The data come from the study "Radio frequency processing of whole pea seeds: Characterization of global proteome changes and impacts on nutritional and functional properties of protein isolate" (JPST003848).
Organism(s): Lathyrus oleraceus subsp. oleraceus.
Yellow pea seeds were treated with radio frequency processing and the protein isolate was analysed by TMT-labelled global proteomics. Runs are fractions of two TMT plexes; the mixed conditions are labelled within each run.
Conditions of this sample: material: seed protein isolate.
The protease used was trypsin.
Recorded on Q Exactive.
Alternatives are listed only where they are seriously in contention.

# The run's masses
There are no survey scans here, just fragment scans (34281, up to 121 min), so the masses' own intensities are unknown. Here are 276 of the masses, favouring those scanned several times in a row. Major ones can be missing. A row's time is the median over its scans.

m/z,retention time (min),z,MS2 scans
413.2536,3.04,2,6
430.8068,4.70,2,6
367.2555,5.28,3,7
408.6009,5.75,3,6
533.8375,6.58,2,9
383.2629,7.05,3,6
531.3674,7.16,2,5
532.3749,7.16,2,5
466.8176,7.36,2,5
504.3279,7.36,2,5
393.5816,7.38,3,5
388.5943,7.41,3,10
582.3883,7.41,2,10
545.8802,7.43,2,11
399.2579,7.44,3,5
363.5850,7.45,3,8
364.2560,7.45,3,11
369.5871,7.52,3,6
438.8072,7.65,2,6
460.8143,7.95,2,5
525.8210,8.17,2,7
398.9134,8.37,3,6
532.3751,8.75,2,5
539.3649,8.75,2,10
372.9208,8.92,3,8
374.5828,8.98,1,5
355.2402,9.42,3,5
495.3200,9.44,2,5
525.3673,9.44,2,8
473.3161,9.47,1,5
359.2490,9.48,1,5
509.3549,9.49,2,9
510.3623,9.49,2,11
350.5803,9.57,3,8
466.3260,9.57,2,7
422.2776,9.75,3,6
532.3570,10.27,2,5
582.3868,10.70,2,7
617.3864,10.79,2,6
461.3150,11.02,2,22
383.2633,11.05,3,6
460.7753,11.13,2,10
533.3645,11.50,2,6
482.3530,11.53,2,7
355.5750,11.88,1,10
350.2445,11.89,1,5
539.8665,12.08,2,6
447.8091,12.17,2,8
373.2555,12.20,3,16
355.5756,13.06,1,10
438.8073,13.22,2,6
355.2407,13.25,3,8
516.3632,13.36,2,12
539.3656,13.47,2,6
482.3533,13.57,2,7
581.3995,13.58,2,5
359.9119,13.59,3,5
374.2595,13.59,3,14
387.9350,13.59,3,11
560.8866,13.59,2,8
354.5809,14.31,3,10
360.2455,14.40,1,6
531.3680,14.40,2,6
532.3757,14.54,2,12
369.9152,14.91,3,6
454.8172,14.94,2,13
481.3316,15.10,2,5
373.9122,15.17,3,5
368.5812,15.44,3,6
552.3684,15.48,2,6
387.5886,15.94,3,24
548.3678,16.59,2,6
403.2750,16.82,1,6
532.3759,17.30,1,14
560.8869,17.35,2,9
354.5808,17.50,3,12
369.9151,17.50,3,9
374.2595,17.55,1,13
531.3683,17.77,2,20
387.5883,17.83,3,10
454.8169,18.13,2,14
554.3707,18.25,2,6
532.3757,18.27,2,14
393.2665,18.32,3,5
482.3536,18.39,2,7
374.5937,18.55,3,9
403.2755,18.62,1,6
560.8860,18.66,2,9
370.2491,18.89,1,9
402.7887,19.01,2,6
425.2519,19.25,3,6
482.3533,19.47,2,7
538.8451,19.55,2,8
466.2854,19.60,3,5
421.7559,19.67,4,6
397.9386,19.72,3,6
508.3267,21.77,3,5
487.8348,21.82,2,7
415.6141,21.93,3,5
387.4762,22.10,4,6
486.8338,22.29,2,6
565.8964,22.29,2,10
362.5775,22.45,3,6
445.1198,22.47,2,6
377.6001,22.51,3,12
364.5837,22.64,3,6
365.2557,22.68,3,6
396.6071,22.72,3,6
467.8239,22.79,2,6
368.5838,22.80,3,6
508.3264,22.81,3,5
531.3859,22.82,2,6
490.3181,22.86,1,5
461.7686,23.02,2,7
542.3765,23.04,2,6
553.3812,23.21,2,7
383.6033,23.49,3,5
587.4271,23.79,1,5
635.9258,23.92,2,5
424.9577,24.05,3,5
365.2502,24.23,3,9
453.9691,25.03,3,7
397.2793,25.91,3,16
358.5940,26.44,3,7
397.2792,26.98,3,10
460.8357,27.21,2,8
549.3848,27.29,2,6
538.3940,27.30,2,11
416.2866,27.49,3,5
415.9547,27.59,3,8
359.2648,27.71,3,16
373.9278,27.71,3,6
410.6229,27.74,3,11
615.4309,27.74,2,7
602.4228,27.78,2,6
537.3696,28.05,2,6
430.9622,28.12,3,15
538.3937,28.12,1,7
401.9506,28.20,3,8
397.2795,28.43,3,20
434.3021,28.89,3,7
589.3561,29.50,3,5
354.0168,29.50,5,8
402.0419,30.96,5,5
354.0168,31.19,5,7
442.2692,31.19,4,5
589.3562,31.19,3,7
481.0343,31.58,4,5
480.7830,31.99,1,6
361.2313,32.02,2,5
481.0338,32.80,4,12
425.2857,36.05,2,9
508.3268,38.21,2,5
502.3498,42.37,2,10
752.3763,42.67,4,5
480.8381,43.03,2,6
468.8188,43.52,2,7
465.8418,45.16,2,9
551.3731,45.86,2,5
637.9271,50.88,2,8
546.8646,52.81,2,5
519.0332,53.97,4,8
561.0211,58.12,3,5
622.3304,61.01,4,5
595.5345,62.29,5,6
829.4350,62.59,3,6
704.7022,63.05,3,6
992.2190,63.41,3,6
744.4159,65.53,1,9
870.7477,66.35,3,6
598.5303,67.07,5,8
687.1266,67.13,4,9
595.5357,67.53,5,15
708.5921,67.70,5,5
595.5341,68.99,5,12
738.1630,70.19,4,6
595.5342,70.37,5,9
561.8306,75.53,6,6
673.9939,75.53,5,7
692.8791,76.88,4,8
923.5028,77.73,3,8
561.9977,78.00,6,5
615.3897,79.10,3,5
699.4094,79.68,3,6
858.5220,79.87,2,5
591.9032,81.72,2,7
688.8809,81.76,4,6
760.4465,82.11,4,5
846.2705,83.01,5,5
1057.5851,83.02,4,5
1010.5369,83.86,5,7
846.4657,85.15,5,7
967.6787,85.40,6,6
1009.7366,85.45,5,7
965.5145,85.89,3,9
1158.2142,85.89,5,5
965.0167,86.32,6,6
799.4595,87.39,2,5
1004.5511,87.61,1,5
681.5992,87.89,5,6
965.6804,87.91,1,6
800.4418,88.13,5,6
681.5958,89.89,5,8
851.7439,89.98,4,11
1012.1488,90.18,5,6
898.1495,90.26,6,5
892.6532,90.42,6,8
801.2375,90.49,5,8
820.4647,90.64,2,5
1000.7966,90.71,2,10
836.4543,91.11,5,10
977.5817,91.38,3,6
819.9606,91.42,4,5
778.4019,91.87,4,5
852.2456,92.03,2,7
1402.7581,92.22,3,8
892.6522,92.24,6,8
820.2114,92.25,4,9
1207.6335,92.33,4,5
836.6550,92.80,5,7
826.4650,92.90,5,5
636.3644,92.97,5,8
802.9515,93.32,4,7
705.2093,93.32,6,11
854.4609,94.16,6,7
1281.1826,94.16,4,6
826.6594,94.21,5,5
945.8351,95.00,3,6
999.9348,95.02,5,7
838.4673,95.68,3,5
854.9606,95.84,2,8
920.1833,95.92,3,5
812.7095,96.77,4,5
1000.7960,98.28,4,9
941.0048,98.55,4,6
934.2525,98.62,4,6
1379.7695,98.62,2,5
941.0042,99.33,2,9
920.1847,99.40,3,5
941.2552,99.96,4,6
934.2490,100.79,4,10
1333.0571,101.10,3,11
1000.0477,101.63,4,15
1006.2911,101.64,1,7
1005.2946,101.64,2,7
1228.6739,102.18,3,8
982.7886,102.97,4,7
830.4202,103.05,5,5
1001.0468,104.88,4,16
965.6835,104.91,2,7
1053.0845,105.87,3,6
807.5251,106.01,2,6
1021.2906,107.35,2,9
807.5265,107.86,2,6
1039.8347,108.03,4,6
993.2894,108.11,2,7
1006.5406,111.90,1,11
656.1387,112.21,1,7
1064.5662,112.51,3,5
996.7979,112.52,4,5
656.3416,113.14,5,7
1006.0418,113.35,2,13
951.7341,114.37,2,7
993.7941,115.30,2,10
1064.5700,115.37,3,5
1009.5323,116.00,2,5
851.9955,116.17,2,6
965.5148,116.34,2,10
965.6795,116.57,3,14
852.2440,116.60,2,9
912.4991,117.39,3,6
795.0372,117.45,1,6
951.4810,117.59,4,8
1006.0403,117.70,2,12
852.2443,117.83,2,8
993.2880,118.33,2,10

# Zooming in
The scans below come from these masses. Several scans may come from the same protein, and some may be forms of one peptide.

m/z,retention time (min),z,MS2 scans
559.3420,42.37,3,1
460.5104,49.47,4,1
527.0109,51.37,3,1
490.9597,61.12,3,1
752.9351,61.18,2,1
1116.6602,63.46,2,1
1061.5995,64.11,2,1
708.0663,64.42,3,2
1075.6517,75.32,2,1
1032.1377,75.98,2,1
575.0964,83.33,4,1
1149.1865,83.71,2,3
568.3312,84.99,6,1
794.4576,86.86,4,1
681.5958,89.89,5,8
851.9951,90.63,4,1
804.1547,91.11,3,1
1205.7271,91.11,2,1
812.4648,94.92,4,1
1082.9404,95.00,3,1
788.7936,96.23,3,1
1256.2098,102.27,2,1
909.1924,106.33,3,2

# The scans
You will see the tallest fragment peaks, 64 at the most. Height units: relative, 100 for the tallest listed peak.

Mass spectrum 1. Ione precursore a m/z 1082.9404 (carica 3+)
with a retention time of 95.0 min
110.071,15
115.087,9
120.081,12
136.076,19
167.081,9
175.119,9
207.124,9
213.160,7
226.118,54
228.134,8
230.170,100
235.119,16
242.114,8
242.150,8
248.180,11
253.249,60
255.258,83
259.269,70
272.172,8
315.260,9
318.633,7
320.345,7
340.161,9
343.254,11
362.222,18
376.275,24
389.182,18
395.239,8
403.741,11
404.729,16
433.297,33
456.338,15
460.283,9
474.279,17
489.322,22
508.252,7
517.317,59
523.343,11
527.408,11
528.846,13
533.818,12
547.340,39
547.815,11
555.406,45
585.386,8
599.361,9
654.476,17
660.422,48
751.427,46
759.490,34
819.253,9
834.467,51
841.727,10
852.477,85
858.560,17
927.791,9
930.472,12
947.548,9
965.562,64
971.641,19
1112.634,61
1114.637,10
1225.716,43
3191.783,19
Marked peaks: 230.17: tag ion, 852.48: b5, 965.56: b6, 1112.63: b7, 517.32: b2, 226.12: internal-PQ, 834.47: b5-H2O, 660.42: y4, 751.43: b4, 1225.72: b8, 547.34: y3, 759.49: y5, 433.30: y2, 376.28: y1, 489.32: a2, 136.08: imm Y, 971.64: y7, 389.18: internal-PQY, 474.28: b6-H2O^2, 858.56: y6, 235.12: internal-PH, 110.07: imm H, 120.08: imm F, 547.82: b7-H2O^2, 947.55: b6-H2O, 207.12: internal-PH-CO, 228.13: internal-LN, 213.16: internal-LV
Match: (tmt)-SK(lac)PHTLFLPQYTDADFILVVLNGK(tmt) (confidence 0.75)

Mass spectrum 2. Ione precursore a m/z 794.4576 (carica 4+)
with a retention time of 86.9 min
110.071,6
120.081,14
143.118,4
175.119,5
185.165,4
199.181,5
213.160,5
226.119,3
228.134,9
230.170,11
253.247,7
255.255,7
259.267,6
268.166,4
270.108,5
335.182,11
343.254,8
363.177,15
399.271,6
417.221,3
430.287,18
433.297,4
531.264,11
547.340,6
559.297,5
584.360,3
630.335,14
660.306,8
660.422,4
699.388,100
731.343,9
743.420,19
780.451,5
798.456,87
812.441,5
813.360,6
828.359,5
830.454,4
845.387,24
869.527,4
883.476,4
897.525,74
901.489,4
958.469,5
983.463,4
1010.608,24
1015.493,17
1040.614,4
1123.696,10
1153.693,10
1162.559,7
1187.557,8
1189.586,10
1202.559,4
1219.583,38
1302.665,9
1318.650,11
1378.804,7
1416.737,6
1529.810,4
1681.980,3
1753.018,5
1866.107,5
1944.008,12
Marked peaks: 120.08: imm F, 1944.01: b15, 230.17: tag ion, 1153.69: b8, 1378.80: b10, 110.07: imm H, 547.34: y3, 780.45: b5, 1040.61: b7, 433.30: y2, 660.42: y4
Match: SK(tmt)PHTLFLPQYTDADFILVVLNGK(tmt) (confidence 0.90)

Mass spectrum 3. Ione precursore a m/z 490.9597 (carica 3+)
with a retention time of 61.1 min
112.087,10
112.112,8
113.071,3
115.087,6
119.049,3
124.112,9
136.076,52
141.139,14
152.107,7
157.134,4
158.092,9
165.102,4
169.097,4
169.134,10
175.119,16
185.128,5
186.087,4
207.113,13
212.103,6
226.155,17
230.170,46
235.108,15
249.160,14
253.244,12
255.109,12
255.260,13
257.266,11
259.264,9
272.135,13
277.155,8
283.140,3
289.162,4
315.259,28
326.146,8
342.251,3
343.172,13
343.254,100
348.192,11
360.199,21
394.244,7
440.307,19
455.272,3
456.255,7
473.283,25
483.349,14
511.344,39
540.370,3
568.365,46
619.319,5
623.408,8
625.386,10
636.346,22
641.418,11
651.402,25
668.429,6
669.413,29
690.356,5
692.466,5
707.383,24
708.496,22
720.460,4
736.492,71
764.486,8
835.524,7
Marked peaks: 343.25: b1, 736.49: a6, 136.08: imm Y, 568.37: b4, 230.17: tag ion, 511.34: b3, 315.26: a1, 651.40: b5, 473.28: y4, 707.38: y6, 636.35: y5, 360.20: y3, 440.31: b2, 175.12: y1, 235.11: internal-AY, 249.16: internal-YL-CO, 483.35: a3, 207.11: internal-AY-CO, 343.17: y3-NH3, 272.14: y2-NH3, 348.19: internal-IAY, 112.09: imm R-NH3, 158.09: y1-NH3, 764.49: b6, 623.41: a5, 277.16: internal-YL, 456.26: y4-NH3, 835.52: b7, 212.10: internal-AGT(-h2o), 185.13: internal-IA, 690.36: y6-NH3, 619.32: y5-NH3, 169.10: internal-PA, 186.09: internal-AN, 157.13: internal-IA-CO, 289.16: y2, 540.37: a4, 455.27: y4-H2O
Match: (tmt)-LPAGT(-h2o)IAYLANR (confidence 0.55)

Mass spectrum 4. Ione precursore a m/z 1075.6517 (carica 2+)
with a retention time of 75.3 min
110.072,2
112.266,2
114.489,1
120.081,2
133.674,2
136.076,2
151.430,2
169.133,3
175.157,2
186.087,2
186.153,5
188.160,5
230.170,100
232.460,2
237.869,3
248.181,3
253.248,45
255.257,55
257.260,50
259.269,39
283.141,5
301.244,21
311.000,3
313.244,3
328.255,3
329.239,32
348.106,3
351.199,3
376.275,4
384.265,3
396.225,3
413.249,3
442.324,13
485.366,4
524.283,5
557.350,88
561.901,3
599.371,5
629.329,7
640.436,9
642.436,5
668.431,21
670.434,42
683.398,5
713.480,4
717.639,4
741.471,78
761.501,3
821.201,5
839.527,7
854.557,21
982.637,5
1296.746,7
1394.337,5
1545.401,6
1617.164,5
Marked peaks: 230.17: tag ion, 557.35: b3, 741.47: b5, 670.43: b4, 329.24: b1, 668.43: internal-PVNK(tmt), 301.24: a1, 854.56: b6, 442.32: b2, 1296.75: y10, 629.33: y6, 642.44: a4, 524.28: internal-PGQLQ, 283.14: internal-PGQ, 713.48: a5, 396.23: internal-PGQL, 186.09: internal-GQ
Match: (tmt)-VLDLAIPVNK(tmt)PGQLQS (confidence 0.85)

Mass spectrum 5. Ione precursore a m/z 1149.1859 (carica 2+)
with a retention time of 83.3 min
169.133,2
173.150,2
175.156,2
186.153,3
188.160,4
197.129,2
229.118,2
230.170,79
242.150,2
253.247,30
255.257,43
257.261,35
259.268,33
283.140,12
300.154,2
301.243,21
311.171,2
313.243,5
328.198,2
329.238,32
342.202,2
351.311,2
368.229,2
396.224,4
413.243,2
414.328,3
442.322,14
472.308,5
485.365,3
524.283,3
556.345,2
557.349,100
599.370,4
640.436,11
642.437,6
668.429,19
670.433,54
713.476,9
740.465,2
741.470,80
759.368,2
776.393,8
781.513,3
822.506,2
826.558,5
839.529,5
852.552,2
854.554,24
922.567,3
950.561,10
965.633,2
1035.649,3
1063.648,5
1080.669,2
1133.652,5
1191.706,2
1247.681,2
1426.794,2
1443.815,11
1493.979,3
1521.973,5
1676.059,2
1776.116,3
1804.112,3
Compared with scan 4, the neutral mass is about 147.07 Da heavier. Shared peaks include scan 4's b1, b2, b3, b4, b5 and b6. Moved by the same mass: scan 4's y6 to 776.39 (y7 here), y10 to 1443.82 (y11 here).
Marked peaks: 557.35: b3, 741.47: b5, 230.17: tag ion, 670.43: b4, 329.24: b1, 854.55: b6, 301.24: a1, 668.43: internal-PVNK(tmt), 442.32: b2, 283.14: internal-PGQ, 1443.82: y11, 713.48: a5, 776.39: y7, 642.44: a4, 826.56: a6, 1521.97: b10, 472.31: internal-NK(tmt), 1133.65: y8, 396.22: internal-PGQL, 1493.98: a10, 524.28: internal-PGQLQ, 1776.12: a13, 414.33: a2, 1804.11: b13, 311.17: internal-PVN, 1676.06: b12, 822.51: internal-PVNK(tmt)PG, 242.15: internal-QL, 1426.79: y11-NH3, 300.15: internal-DLA, 169.13: internal-PV-CO, 197.13: internal-PV, 229.12: internal-LD, 342.20: internal-LDL, 759.37: y7-NH3
Match: (tmt)-VLDLAIPVNK(tmt)PGQLQSF (confidence 0.99)

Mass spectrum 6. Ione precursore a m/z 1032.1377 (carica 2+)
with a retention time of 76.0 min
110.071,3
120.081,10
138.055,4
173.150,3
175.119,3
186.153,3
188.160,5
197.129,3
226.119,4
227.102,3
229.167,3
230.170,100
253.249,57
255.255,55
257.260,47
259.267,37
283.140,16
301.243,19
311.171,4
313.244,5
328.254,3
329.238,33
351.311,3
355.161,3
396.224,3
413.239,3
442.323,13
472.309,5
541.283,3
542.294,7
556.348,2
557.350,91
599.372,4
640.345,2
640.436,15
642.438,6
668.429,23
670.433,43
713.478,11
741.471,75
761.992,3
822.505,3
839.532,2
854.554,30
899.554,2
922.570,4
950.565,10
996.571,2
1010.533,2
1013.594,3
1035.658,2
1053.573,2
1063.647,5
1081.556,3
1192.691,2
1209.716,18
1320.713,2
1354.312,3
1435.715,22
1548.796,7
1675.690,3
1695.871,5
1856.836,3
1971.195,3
Compared with scan 4, the neutral mass is about 87.03 Da lighter. Recurring here: that scan's b1, b2, b3, b4, b5 and b6. Moved by the same mass: that scan's y6 to 542.29 (y5 here), y10 to 1209.72 (y9 here).
Marked peaks: 230.17: tag ion, 557.35: b3, 741.47: b5, 670.43: b4, 329.24: b1, 854.55: b6, 668.43: internal-PVNK(tmt), 301.24: a1, 1209.72: y9, 283.14: internal-PGQ, 442.32: b2, 713.48: a5, 542.29: y5, 642.44: a4, 311.17: internal-PVN, 396.22: internal-PGQL, 1013.59: y7, 413.24: internal-LDLA, 822.51: internal-PVNK(tmt)PG, 1192.69: y9-NH3, 996.57: y7-NH3, 899.55: y6
Match: (tmt)-VLDLAIPVNK(tmt)PGQLQ (confidence 0.99)

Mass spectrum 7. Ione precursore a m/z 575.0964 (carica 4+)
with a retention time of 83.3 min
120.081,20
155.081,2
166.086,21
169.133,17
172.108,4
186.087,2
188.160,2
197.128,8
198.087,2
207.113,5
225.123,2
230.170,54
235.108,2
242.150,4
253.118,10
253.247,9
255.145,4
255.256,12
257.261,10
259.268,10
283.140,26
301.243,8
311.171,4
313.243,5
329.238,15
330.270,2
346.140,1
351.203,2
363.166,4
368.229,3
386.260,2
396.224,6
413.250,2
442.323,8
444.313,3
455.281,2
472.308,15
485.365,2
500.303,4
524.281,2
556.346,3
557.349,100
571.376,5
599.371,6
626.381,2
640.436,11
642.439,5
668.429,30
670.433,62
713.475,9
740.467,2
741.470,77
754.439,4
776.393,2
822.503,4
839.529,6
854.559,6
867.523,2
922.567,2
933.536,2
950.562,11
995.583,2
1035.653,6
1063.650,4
The same neutral mass as scan 5, at another charge and at about the same time. The peaks in common include that scan's b1, b2, b3, b4, b5, b6 and y7.
Marked peaks: 557.35: b3, 741.47: b5, 670.43: b4, 230.17: tag ion, 668.43: internal-PVNK(tmt), 283.14: internal-PGQ, 166.09: y1, 120.08: imm F, 169.13: internal-PV-CO, 472.31: internal-NK(tmt), 329.24: b1, 253.12: y2, 713.48: a5, 301.24: a1, 442.32: b2, 197.13: internal-PV, 396.22: internal-PGQL, 854.56: b6, 642.44: a4, 571.38: internal-VNK(tmt), 822.50: internal-PVNK(tmt)PG, 311.17: internal-PVN, 363.17: y3-H2O, 242.15: internal-QL, 444.31: internal-NK(tmt)-CO, 155.08: internal-PG, 524.28: internal-PGQLQ, 235.11: y2-H2O, 186.09: internal-GQ, 776.39: y7, 626.38: internal-NK(tmt)PG
Match: (tmt)-VLDLAIPVNK(tmt)PGQLQSF (confidence 0.99)

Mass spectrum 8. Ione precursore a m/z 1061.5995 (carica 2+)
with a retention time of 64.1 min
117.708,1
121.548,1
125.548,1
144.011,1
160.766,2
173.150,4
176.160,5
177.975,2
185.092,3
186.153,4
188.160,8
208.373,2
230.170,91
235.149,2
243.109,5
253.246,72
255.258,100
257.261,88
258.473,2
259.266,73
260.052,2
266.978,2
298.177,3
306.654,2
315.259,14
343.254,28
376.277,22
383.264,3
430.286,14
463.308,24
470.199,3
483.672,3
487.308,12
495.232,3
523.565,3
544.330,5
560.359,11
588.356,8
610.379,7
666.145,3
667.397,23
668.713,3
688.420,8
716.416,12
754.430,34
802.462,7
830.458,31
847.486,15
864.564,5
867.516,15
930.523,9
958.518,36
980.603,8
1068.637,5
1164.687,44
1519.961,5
Marked peaks: 230.17: tag ion, 1164.69: y9, 958.52: b7, 754.43: y5, 830.46: b6, 343.25: b1, 463.31: y2, 667.40: y4, 376.28: y1, 867.52: y6, 430.29: b2, 315.26: a1, 716.42: b5, 487.31: b3, 560.36: a4, 930.52: a7, 588.36: b4, 980.60: y7, 688.42: a5, 802.46: a6, 610.38: y3, 298.18: internal-PSL
Match: (tmt)-LSGTQNQPSLLSGFSK(tmt) (confidence 0.99)

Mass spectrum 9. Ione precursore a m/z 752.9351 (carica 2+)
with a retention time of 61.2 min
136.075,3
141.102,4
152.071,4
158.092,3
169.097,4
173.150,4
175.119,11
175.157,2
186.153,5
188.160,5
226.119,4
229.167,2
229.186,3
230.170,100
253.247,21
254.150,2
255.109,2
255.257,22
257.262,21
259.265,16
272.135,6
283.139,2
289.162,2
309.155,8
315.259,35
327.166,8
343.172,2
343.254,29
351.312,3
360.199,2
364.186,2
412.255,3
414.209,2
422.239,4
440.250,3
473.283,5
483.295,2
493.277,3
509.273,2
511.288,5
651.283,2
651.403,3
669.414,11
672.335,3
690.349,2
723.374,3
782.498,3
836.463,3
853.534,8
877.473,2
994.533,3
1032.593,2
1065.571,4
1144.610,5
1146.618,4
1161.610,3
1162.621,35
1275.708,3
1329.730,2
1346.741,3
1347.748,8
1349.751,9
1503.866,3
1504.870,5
Marked peaks: none
Match: not identified

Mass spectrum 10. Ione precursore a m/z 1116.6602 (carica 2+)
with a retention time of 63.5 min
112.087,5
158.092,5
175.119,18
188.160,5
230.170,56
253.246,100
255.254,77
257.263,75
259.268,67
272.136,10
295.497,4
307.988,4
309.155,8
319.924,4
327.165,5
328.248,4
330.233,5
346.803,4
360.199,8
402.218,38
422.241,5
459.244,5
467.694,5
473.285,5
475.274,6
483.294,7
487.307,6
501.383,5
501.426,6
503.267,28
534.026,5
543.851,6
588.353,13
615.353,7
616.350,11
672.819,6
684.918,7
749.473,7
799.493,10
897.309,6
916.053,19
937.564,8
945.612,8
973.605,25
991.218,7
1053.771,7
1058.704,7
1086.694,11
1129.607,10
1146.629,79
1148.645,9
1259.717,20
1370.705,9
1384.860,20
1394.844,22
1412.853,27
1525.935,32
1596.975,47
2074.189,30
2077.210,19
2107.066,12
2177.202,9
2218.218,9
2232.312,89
Marked peaks: 2232.31: p, 1146.63: y11, 230.17: tag ion, 1596.98: b12, 402.22: b2, 1525.94: b11, 503.27: b3, 1412.85: b10, 973.61: b5, 1394.84: b10-H2O, 1384.86: a10, 1259.72: y12, 916.05: y15^2, 175.12: y1, 588.35: a4, 1086.69: b6, 616.35: b4, 272.14: y2-NH3, 1129.61: y11-NH3, 360.20: y3, 945.61: a5, 1058.70: a6, 475.27: a3, 112.09: imm R-NH3, 158.09: y1-NH3, 327.17: internal-PAGT, 473.29: y4
Match: (tmt)-GDTIK(tmt)LPAGTIAYLANR (confidence 0.99)

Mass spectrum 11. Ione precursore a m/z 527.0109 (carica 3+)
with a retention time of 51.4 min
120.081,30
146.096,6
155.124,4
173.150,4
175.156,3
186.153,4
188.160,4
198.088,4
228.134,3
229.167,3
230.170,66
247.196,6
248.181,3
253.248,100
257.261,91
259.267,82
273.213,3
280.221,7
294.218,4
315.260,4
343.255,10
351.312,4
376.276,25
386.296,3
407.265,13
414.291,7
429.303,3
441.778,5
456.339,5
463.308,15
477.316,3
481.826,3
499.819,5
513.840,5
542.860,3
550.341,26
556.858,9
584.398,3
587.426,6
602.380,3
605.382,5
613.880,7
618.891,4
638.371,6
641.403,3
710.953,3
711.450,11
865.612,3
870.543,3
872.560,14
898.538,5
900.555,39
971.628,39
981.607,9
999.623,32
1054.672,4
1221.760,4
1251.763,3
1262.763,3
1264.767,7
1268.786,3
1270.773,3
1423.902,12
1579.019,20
Marked peaks: 230.17: tag ion, 120.08: imm F, 376.28: y1, 1579.02: p, 343.26: b1, 638.37: y3, 456.34: b2, 315.26: a1, 618.89: y6^2, 584.40: b3, 602.38: b6^2
Match: (tmt)-LLQK(tmt)FDK(tmt) (confidence 0.90)

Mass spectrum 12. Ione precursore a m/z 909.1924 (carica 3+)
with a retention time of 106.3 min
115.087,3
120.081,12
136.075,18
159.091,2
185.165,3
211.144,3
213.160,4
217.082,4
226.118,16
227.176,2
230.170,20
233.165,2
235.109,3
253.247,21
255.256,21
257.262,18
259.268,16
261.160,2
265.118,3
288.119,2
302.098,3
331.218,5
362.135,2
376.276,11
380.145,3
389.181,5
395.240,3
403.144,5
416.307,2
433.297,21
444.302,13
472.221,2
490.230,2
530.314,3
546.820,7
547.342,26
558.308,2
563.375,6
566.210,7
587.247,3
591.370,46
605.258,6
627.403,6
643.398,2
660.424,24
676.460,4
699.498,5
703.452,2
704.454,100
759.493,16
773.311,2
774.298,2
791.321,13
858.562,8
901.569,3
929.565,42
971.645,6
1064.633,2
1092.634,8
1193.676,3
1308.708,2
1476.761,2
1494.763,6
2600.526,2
Relative to scan 2, the neutral mass is about 449.25 Da lighter. Shared peaks include that scan's y2, y3 and y4. Moved by the same mass: scan 2's b7 to 591.37 (b3 here), b8 to 704.45 (b4 here), b10 to 929.57 (b6 here), b15 to 1494.76 (b11 here).
Marked peaks: 704.45: b4, 591.37: b3, 929.57: b6, 547.34: y3, 660.42: y4, 433.30: y2, 230.17: tag ion, 136.08: imm Y, 759.49: y5, 226.12: internal-PQ, 444.30: b2, 120.08: imm F, 376.28: y1, 858.56: y6, 1092.63: b7, 605.26: internal-PQYTD, 1494.76: b11, 563.38: a3, 971.65: y7, 403.14: internal-TDAD, 331.22: b1, 389.18: internal-PQY, 676.46: a4, 217.08: internal-TD, 213.16: internal-LV, 901.57: a6, 185.17: internal-LV-CO, 302.10: internal-DAD, 530.31: y3-NH3, 211.14: internal-LP, 1193.68: b8, 380.15: internal-YTD, 265.12: internal-YT, 1476.76: b11-H2O, 416.31: a2, 643.40: y4-NH3, 362.14: internal-YTD-H2O, 490.23: internal-PQYT, 261.16: internal-LF, 227.18: internal-IL, 233.17: internal-LF-CO, 288.12: internal-TDA, 1308.71: b9, 1064.63: a7
Match: (tmt)-TLFLPQYTDADFILVVLNGK(tmt) (confidence 0.99)

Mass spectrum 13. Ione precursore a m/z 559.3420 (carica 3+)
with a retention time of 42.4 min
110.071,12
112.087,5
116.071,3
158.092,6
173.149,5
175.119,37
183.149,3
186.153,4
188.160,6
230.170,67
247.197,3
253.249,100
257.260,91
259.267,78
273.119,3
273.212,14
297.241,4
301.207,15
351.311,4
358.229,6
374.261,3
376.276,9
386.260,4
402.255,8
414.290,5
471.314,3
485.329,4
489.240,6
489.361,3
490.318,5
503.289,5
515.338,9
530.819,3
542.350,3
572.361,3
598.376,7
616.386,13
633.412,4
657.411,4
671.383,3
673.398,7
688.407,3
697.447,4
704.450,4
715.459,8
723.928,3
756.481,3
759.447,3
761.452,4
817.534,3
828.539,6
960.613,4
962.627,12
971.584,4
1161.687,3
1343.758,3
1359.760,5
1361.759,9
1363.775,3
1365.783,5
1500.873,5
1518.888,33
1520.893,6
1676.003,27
Marked peaks: 230.17: tag ion, 175.12: y1, 1676.00: p, 301.21: b1, 273.21: a1, 616.39: b4, 515.34: b3, 402.26: b2, 715.46: b5, 598.38: b4-H2O, 158.09: y1-NH3, 828.54: b6, 112.09: imm R-NH3, 697.45: b5-H2O, 1161.69: y8, 530.82: y7^2, 374.26: a2, 688.41: y10^2, 273.12: y2-NH3
Match: (tmt)-ATLTVLK(tmt)SNDR (confidence 0.99)

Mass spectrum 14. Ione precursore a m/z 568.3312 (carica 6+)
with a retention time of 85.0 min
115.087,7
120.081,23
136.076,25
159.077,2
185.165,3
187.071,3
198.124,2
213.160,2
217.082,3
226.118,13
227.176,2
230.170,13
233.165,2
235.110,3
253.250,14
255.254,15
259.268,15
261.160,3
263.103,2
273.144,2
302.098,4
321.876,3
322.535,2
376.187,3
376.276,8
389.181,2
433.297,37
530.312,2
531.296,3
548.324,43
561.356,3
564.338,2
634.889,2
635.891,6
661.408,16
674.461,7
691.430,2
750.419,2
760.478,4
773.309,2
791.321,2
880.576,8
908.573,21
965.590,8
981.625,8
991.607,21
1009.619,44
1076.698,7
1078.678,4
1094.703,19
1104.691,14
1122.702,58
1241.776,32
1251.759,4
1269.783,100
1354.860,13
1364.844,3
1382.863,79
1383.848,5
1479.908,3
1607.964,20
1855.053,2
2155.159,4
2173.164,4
Marked peaks: 1269.78: b7, 1382.86: b8, 1122.70: b6, 1009.62: b5, 548.32: y3, 433.30: y2, 1241.78: a7, 136.08: imm Y, 120.08: imm F, 991.61: b5-H2O, 908.57: b4, 1607.96: b10, 1094.70: a6, 661.41: y4, 1104.69: b6-H2O, 226.12: internal-PQ, 230.17: tag ion, 1354.86: a8, 376.28: y1, 880.58: a4, 981.63: a5, 674.46: b2, 2173.16: b15, 302.10: internal-DAD, 760.48: y5, 1251.76: b7-H2O, 2155.16: b15-H2O, 185.17: internal-LV-CO, 1479.91: b9, 187.07: internal-DA, 376.19: internal-DFI, 1364.84: b8-H2O, 261.16: internal-LF, 217.08: internal-TD, 531.30: y3-NH3, 213.16: internal-LV, 263.10: internal-DF, 233.17: internal-LF-CO, 1855.05: b12-NH3, 227.18: internal-IL, 389.18: internal-PQY, 198.12: internal-PQ-CO, 530.31: y3-H2O, 159.08: internal-DA-CO
Match: (tmt)-SK(tmt)PHTLFLPQYTDADFILVVLN(deam)GK(tmt) (confidence 0.99)

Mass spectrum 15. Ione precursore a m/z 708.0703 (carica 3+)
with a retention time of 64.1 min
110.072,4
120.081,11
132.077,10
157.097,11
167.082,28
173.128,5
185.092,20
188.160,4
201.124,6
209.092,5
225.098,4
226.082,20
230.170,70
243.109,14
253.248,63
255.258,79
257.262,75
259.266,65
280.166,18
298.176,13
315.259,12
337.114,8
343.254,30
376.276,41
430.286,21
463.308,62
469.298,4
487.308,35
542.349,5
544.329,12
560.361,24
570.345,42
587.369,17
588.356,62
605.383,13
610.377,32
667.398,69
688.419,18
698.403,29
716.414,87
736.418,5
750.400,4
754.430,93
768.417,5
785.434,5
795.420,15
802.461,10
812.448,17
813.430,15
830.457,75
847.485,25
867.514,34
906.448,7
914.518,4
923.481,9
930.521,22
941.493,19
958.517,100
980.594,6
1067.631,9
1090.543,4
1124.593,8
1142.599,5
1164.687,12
Same neutral mass as scan 8, at another charge and at about the same time. Recurring here: that scan's y1, y2, y3, y4, y5, y6, y7 and y9.
Marked peaks: 958.52: b7, 754.43: y5, 716.41: b5, 830.46: b6, 230.17: tag ion, 667.40: y4, 588.36: b4, 463.31: y2, 570.35: b4-H2O, 376.28: y1, 487.31: b3, 867.51: y6, 610.38: y3, 343.25: b1, 698.40: b5-H2O, 167.08: internal-PS-H2O, 560.36: a4, 930.52: a7, 430.29: b2, 185.09: internal-PS, 941.49: b7-NH3, 280.17: internal-PSL-H2O, 688.42: a5, 812.45: b6-H2O, 813.43: b6-NH3, 243.11: internal-QN, 298.18: internal-PSL, 1164.69: y9, 315.26: a1, 157.10: internal-PS-CO, 120.08: imm F, 802.46: a6, 1067.63: y8, 1124.59: b9-H2O, 980.59: y7, 201.12: internal-SL, 1142.60: b9, 736.42: y5-H2O, 173.13: internal-SL-CO, 469.30: b3-H2O
Match: (tmt)-LSGTQNQPSLLSGFSK(tmt) (confidence 0.99)

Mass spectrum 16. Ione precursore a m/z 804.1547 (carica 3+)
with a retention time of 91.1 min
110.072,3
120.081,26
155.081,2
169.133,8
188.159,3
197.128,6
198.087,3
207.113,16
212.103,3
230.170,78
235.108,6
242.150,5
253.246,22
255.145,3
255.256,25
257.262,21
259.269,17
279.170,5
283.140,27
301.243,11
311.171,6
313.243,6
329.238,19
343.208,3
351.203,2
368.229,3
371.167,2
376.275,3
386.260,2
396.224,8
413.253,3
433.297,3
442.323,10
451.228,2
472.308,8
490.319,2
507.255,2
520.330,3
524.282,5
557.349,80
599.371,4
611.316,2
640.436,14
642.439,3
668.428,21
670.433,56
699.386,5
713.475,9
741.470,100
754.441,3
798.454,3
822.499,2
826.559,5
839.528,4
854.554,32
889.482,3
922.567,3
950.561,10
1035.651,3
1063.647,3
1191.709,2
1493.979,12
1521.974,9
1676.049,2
Against scan 5, the neutral mass is about 113.09 Da heavier. The peaks in common include scan 5's b1, b2, b3, b4, b5, b6, b10 and b12. Shifted by that mass: scan 5's y7 to 889.48 (y8 here).
Marked peaks: 741.47: b5, 557.35: b3, 230.17: tag ion, 670.43: b4, 854.55: b6, 283.14: internal-PGQ, 120.08: imm F, 668.43: internal-PVNK(tmt), 329.24: b1, 207.11: internal-SF-CO, 1493.98: a10, 301.24: a1, 442.32: b2, 713.48: a5, 1521.97: b10, 169.13: internal-PV-CO, 396.22: internal-PGQL, 472.31: internal-NK(tmt), 311.17: internal-PVN, 197.13: internal-PV, 235.11: internal-SF, 826.56: a6, 279.17: y2, 242.15: internal-QL, 524.28: internal-PGQLQ, 889.48: y8, 642.44: a4, 822.50: internal-PVNK(tmt)PG, 155.08: internal-PG, 611.32: internal-PGQLQS, 1676.05: b12
Match: (tmt)-VLDLAIPVNK(tmt)PGQLQSFL (confidence 0.99)

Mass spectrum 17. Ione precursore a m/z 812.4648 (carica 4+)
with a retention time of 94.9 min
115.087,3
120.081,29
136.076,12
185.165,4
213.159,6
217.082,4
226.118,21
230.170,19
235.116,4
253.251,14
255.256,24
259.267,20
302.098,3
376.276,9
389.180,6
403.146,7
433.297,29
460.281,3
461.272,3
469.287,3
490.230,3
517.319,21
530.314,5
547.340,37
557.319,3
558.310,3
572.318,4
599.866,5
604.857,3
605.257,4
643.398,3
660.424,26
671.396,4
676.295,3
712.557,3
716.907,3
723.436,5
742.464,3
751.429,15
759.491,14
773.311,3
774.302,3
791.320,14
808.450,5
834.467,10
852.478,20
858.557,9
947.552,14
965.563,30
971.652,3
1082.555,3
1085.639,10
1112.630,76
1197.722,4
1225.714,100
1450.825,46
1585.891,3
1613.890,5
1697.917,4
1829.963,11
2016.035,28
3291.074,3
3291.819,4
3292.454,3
Relative to scan 2, this peptide measures about 72.03 Da heavier. Recurring here: scan 2's y2, y3 and y4. Shifted by that mass: scan 2's b5 to 852.48, b7 to 1112.63, b8 to 1225.71, b10 to 1450.83, b15 to 2016.04.
Marked peaks: 1225.71: b8, 1112.63: b7, 1450.83: b10, 547.34: y3, 965.56: b6, 120.08: imm F, 433.30: y2, 2016.04: b15, 660.42: y4, 517.32: b2, 226.12: internal-PQ, 852.48: b5, 230.17: tag ion, 751.43: b4, 947.55: b6-H2O, 759.49: y5, 136.08: imm Y, 1829.96: b13, 834.47: b5-H2O, 376.28: y1, 858.56: y6, 403.15: internal-TDAD, 213.16: internal-LV, 389.18: internal-PQY, 530.31: y3-NH3, 723.44: a4, 1613.89: b11, 605.26: internal-PQYTD, 1697.92: b12-NH3, 217.08: internal-TD, 572.32: b12^3, 1197.72: a8, 185.17: internal-LV-CO, 643.40: y4-NH3, 742.46: y5-NH3, 971.65: y7, 1585.89: a11, 716.91: b10-H2O^2, 676.30: internal-PQYTDA, 490.23: internal-PQYT, 302.10: internal-DAD
Match: (tmt)-SK(lac)PHTLFLPQYTDADFILVVLNGK(tmt) (confidence 0.75)

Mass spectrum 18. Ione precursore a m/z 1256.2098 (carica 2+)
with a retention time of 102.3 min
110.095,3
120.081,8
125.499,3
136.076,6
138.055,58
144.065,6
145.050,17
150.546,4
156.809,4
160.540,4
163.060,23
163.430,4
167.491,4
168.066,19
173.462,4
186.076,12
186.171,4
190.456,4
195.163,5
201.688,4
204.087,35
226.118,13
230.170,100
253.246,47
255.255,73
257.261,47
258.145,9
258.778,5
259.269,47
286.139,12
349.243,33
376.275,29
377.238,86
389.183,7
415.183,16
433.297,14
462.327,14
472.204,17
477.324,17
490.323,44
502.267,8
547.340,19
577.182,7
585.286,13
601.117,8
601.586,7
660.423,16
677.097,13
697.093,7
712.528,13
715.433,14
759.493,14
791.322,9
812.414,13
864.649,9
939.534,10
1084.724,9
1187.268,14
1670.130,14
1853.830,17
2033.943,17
Against scan 12, the neutral mass is about 214.15 Da lighter. The peaks in common include that scan's y1, y2, y3, y4 and y5.
Marked peaks: 230.17: tag ion, 377.24: b1, 490.32: b2, 349.24: a1, 376.28: y1, 547.34: y3, 660.42: y4, 462.33: a2, 759.49: y5, 433.30: y2, 715.43: b4, 1084.72: y8, 120.08: imm F, 502.27: internal-LPQY, 389.18: internal-PQY, 136.08: imm Y
Match: (tmt)-FLPQYTDADFILVVLNGK(tmt) (confidence 0.99)

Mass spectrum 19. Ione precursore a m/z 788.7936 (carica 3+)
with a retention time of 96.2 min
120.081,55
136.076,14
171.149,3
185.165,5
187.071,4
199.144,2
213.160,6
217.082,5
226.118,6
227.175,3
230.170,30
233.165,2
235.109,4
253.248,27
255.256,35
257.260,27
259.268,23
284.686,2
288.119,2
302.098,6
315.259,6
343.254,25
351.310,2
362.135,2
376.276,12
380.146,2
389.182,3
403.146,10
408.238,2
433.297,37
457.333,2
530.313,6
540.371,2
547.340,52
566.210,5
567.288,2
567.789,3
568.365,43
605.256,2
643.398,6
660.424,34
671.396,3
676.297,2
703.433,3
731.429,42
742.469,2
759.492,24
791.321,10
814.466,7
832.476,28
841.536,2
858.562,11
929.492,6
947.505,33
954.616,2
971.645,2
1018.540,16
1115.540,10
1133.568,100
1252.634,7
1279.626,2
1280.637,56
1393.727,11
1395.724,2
Relative to scan 18, the neutral mass is about 147.05 Da lighter. Shared peaks include scan 18's y1, y2, y3, y4 and y5.
Marked peaks: 1133.57: b8, 1280.64: b9, 120.08: imm F, 547.34: y3, 568.37: b3, 731.43: b4, 433.30: y2, 660.42: y4, 947.51: b6, 230.17: tag ion, 832.48: b5, 343.25: b1, 759.49: y5, 1018.54: b7, 136.08: imm Y, 376.28: y1, 858.56: y6, 1393.73: b10, 403.15: internal-TDAD, 814.47: b5-H2O, 1252.63: a9, 302.10: internal-DAD, 643.40: y4-NH3, 929.49: b6-H2O, 315.26: a1, 213.16: internal-LV, 530.31: y3-NH3, 226.12: internal-PQ, 217.08: internal-TD, 185.17: internal-LV-CO, 187.07: internal-DA, 171.15: internal-VV-CO, 389.18: internal-PQY, 227.18: internal-IL, 703.43: a4, 605.26: internal-PQYTD, 742.47: y5-NH3, 971.65: y7, 288.12: internal-TDA, 199.14: internal-VV, 362.14: internal-YTD-H2O, 954.62: y7-NH3, 540.37: a3, 380.15: internal-YTD, 676.30: internal-PQYTDA, 841.54: y6-NH3
Match: (tmt)-LPQYTDADFILVVLNGK(tmt) (confidence 0.99)

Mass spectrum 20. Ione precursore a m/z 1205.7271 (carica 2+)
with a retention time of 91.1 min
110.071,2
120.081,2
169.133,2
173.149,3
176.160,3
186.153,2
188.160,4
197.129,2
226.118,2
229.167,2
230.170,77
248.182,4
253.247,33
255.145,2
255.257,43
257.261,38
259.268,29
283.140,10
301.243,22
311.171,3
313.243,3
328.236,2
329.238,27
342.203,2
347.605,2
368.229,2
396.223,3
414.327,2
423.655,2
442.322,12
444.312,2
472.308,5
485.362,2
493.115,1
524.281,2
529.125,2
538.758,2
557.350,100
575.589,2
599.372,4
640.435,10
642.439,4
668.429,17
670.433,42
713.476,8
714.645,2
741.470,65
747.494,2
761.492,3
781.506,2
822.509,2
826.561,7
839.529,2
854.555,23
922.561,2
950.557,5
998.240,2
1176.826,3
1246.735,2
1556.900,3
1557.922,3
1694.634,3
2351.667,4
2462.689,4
The same neutral mass as scan 16, in a different charge state and at about the same time. Shared peaks include that scan's b1, b2, b3, b4, b5 and b6.
Marked peaks: 557.35: b3, 230.17: tag ion, 741.47: b5, 670.43: b4, 329.24: b1, 854.56: b6, 301.24: a1, 668.43: internal-PVNK(tmt), 442.32: b2, 283.14: internal-PGQ, 713.48: a5, 826.56: a6, 472.31: internal-NK(tmt), 642.44: a4, 396.22: internal-PGQL, 311.17: internal-PVN, 1556.90: y12, 761.49: b10^2, 1246.74: y9, 120.08: imm F, 197.13: internal-PV, 169.13: internal-PV-CO, 822.51: internal-PVNK(tmt)PG, 444.31: internal-NK(tmt)-CO, 524.28: internal-PGQLQ, 414.33: a2, 342.20: internal-LDL
Match: (tmt)-VLDLAIPVNK(tmt)PGQLQSFL (confidence 0.90)

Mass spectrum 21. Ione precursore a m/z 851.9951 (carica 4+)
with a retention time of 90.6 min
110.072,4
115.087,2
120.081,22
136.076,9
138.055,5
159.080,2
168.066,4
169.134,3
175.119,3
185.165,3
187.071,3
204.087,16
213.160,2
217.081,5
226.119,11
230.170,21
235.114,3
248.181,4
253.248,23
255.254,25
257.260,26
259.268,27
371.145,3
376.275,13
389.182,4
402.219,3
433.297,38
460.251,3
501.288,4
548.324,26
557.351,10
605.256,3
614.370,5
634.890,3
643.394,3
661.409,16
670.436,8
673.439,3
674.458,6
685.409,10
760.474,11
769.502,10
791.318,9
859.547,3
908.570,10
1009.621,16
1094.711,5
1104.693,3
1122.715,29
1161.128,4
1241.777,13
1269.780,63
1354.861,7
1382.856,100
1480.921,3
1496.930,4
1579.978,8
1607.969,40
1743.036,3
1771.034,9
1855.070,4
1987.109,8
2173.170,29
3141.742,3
Same neutral mass as scan 14, at another charge, but 6 min later. The peaks in common include scan 14's b8, b10, b15, y1, y2, y3, y4 and y5.
Marked peaks: 1382.86: b8, 1269.78: b7, 1607.97: b10, 433.30: y2, 1122.72: b6, 2173.17: b15, 548.32: y3, 120.08: imm F, 230.17: tag ion, 661.41: y4, 1009.62: b5, 1241.78: a7, 376.28: y1, 226.12: internal-PQ, 760.47: y5, 908.57: b4, 136.08: imm Y, 1771.03: b11, 1579.98: a10, 1987.11: b13, 1354.86: a8, 674.46: b2, 217.08: internal-TD, 1094.71: a6, 110.07: imm H, 389.18: internal-PQY, 1743.04: a11, 605.26: internal-PQYTD, 1104.69: b6-H2O, 859.55: y6, 643.39: y4-H2O, 185.17: internal-LV-CO, 187.07: internal-DA, 213.16: internal-LV
Match: (tmt)-SK(tmt)PHTLFLPQYTDADFILVVLN(deam)GK(tmt) (confidence 0.99)

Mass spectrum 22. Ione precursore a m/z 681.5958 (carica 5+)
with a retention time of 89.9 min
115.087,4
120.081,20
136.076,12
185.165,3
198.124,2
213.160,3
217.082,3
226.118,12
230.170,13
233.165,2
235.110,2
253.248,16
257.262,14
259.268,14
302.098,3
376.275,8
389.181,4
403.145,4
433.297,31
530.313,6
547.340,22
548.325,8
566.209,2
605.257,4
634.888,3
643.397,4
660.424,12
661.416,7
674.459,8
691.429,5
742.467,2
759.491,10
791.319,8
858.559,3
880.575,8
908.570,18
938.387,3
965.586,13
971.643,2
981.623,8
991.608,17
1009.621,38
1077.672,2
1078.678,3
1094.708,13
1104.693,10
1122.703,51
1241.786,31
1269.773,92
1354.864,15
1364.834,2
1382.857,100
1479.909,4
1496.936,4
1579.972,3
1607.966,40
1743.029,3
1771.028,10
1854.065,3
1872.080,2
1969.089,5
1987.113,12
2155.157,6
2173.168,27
Relative to scan 2, this peptide measures about 229.14 Da heavier. The peaks in common include scan 2's y2, y3 and y4. Moved by the same mass: scan 2's b7 to 1269.77, b8 to 1382.86, b10 to 1607.97, b15 to 2173.17.
Marked peaks: 1382.86: b8, 1269.77: b7, 1122.70: b6, 1607.97: b10, 1009.62: b5, 433.30: y2, 2173.17: b15, 547.34: y3, 120.08: imm F, 908.57: b4, 991.61: b5-H2O, 1354.86: a8, 1094.71: a6, 230.17: tag ion, 136.08: imm Y, 1987.11: b13, 226.12: internal-PQ, 660.42: y4, 1771.03: b11, 1104.69: b6-H2O, 759.49: y5, 376.28: y1, 981.62: a5, 674.46: b2, 880.58: a4, 2155.16: b15-H2O, 530.31: y3-NH3, 1969.09: b13-H2O, 643.40: y4-NH3, 1479.91: b9, 389.18: internal-PQY, 605.26: internal-PQYTD, 403.15: internal-TDAD, 858.56: y6, 185.17: internal-LV-CO, 1579.97: a10, 302.10: internal-DAD, 1854.07: b12-H2O, 217.08: internal-TD, 213.16: internal-LV, 1743.03: a11, 1872.08: b12, 742.47: y5-NH3, 1364.83: b8-H2O, 971.64: y7, 198.12: internal-PQ-CO
Match: (tmt)-SK(tmt)PHTLFLPQYTDADFILVVLNGK(tmt) (confidence 0.99)

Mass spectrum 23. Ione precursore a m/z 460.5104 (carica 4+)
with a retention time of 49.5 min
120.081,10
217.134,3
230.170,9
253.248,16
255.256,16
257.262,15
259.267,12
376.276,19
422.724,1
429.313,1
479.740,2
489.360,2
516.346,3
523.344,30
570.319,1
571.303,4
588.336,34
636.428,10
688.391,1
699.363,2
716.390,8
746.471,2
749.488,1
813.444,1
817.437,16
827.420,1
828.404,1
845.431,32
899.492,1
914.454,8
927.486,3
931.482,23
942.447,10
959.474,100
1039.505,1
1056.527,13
Marked peaks: 959.47: b6, 588.34: b3, 845.43: b5, 523.34: y2, 931.48: a6, 376.28: y1, 817.44: a5, 1056.53: b7, 120.08: imm F, 942.45: b6-NH3, 636.43: y3, 230.17: tag ion, 716.39: b4, 571.30: b3-NH3, 699.36: b4-NH3, 688.39: a4, 827.42: b5-H2O, 570.32: b3-H2O, 828.40: b5-NH3, 1039.51: b7-NH3
Match: (tmt)-RSDQENPFIFK(tmt) (confidence 0.99)

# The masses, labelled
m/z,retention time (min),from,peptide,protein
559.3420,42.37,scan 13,(tmt)-ATLTVLK(tmt)SNDR,vc-2
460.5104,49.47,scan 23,(tmt)-RSDQENPFIFK(tmt),vc-2
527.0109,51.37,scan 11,(tmt)-LLQK(tmt)FDK(tmt),vc-2
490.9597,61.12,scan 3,(tmt)-LPAGT(-h2o)IAYLANR (uncertain),"vc-2, if the peptide is right"
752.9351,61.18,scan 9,not assigned,-
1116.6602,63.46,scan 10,(tmt)-GDTIK(tmt)LPAGTIAYLANR,vc-2
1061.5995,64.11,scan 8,(tmt)-LSGTQNQPSLLSGFSK(tmt),vc-2
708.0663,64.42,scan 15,(tmt)-LSGTQNQPSLLSGFSK(tmt),vc-2
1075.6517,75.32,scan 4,(tmt)-VLDLAIPVNK(tmt)PGQLQS,vc-2
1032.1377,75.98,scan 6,(tmt)-VLDLAIPVNK(tmt)PGQLQ,vc-2
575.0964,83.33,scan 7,(tmt)-VLDLAIPVNK(tmt)PGQLQSF,vc-2
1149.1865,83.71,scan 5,(tmt)-VLDLAIPVNK(tmt)PGQLQSF,vc-2
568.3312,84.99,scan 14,(tmt)-SK(tmt)PHTLFLPQYTDADFILVVLN(deam)GK(tmt),vc-2
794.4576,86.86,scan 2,SK(tmt)PHTLFLPQYTDADFILVVLNGK(tmt),vc-2
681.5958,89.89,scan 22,(tmt)-SK(tmt)PHTLFLPQYTDADFILVVLNGK(tmt),vc-2
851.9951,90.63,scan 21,(tmt)-SK(tmt)PHTLFLPQYTDADFILVVLN(deam)GK(tmt),vc-2
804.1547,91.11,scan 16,(tmt)-VLDLAIPVNK(tmt)PGQLQSFL,vc-2
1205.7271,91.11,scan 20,(tmt)-VLDLAIPVNK(tmt)PGQLQSFL,vc-2
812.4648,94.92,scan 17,(tmt)-SK(lac)PHTLFLPQYTDADFILVVLNGK(tmt) (uncertain),"vc-2, if the peptide is right"
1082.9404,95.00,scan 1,(tmt)-SK(lac)PHTLFLPQYTDADFILVVLNGK(tmt) (uncertain),"vc-2, if the peptide is right"
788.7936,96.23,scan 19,(tmt)-LPQYTDADFILVVLNGK(tmt),vc-2
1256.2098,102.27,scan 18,(tmt)-FLPQYTDADFILVVLNGK(tmt),vc-2
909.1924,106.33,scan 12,(tmt)-TLFLPQYTDADFILVVLNGK(tmt),vc-2

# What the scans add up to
- Scans 2, 4, 5, 6, 7, 8, 10, 11, 12, 13, 14, 15, 16, 18, 19, 20, 21, 22 and 23: 13 peptides of Vicilin 47k (vc-2, D3VNE2). These scans cover residues 25-35, 52-58, 76-110, 118-134 and 142-175 of its 438 residues. Scans 1, 3 and 17 may belong here too.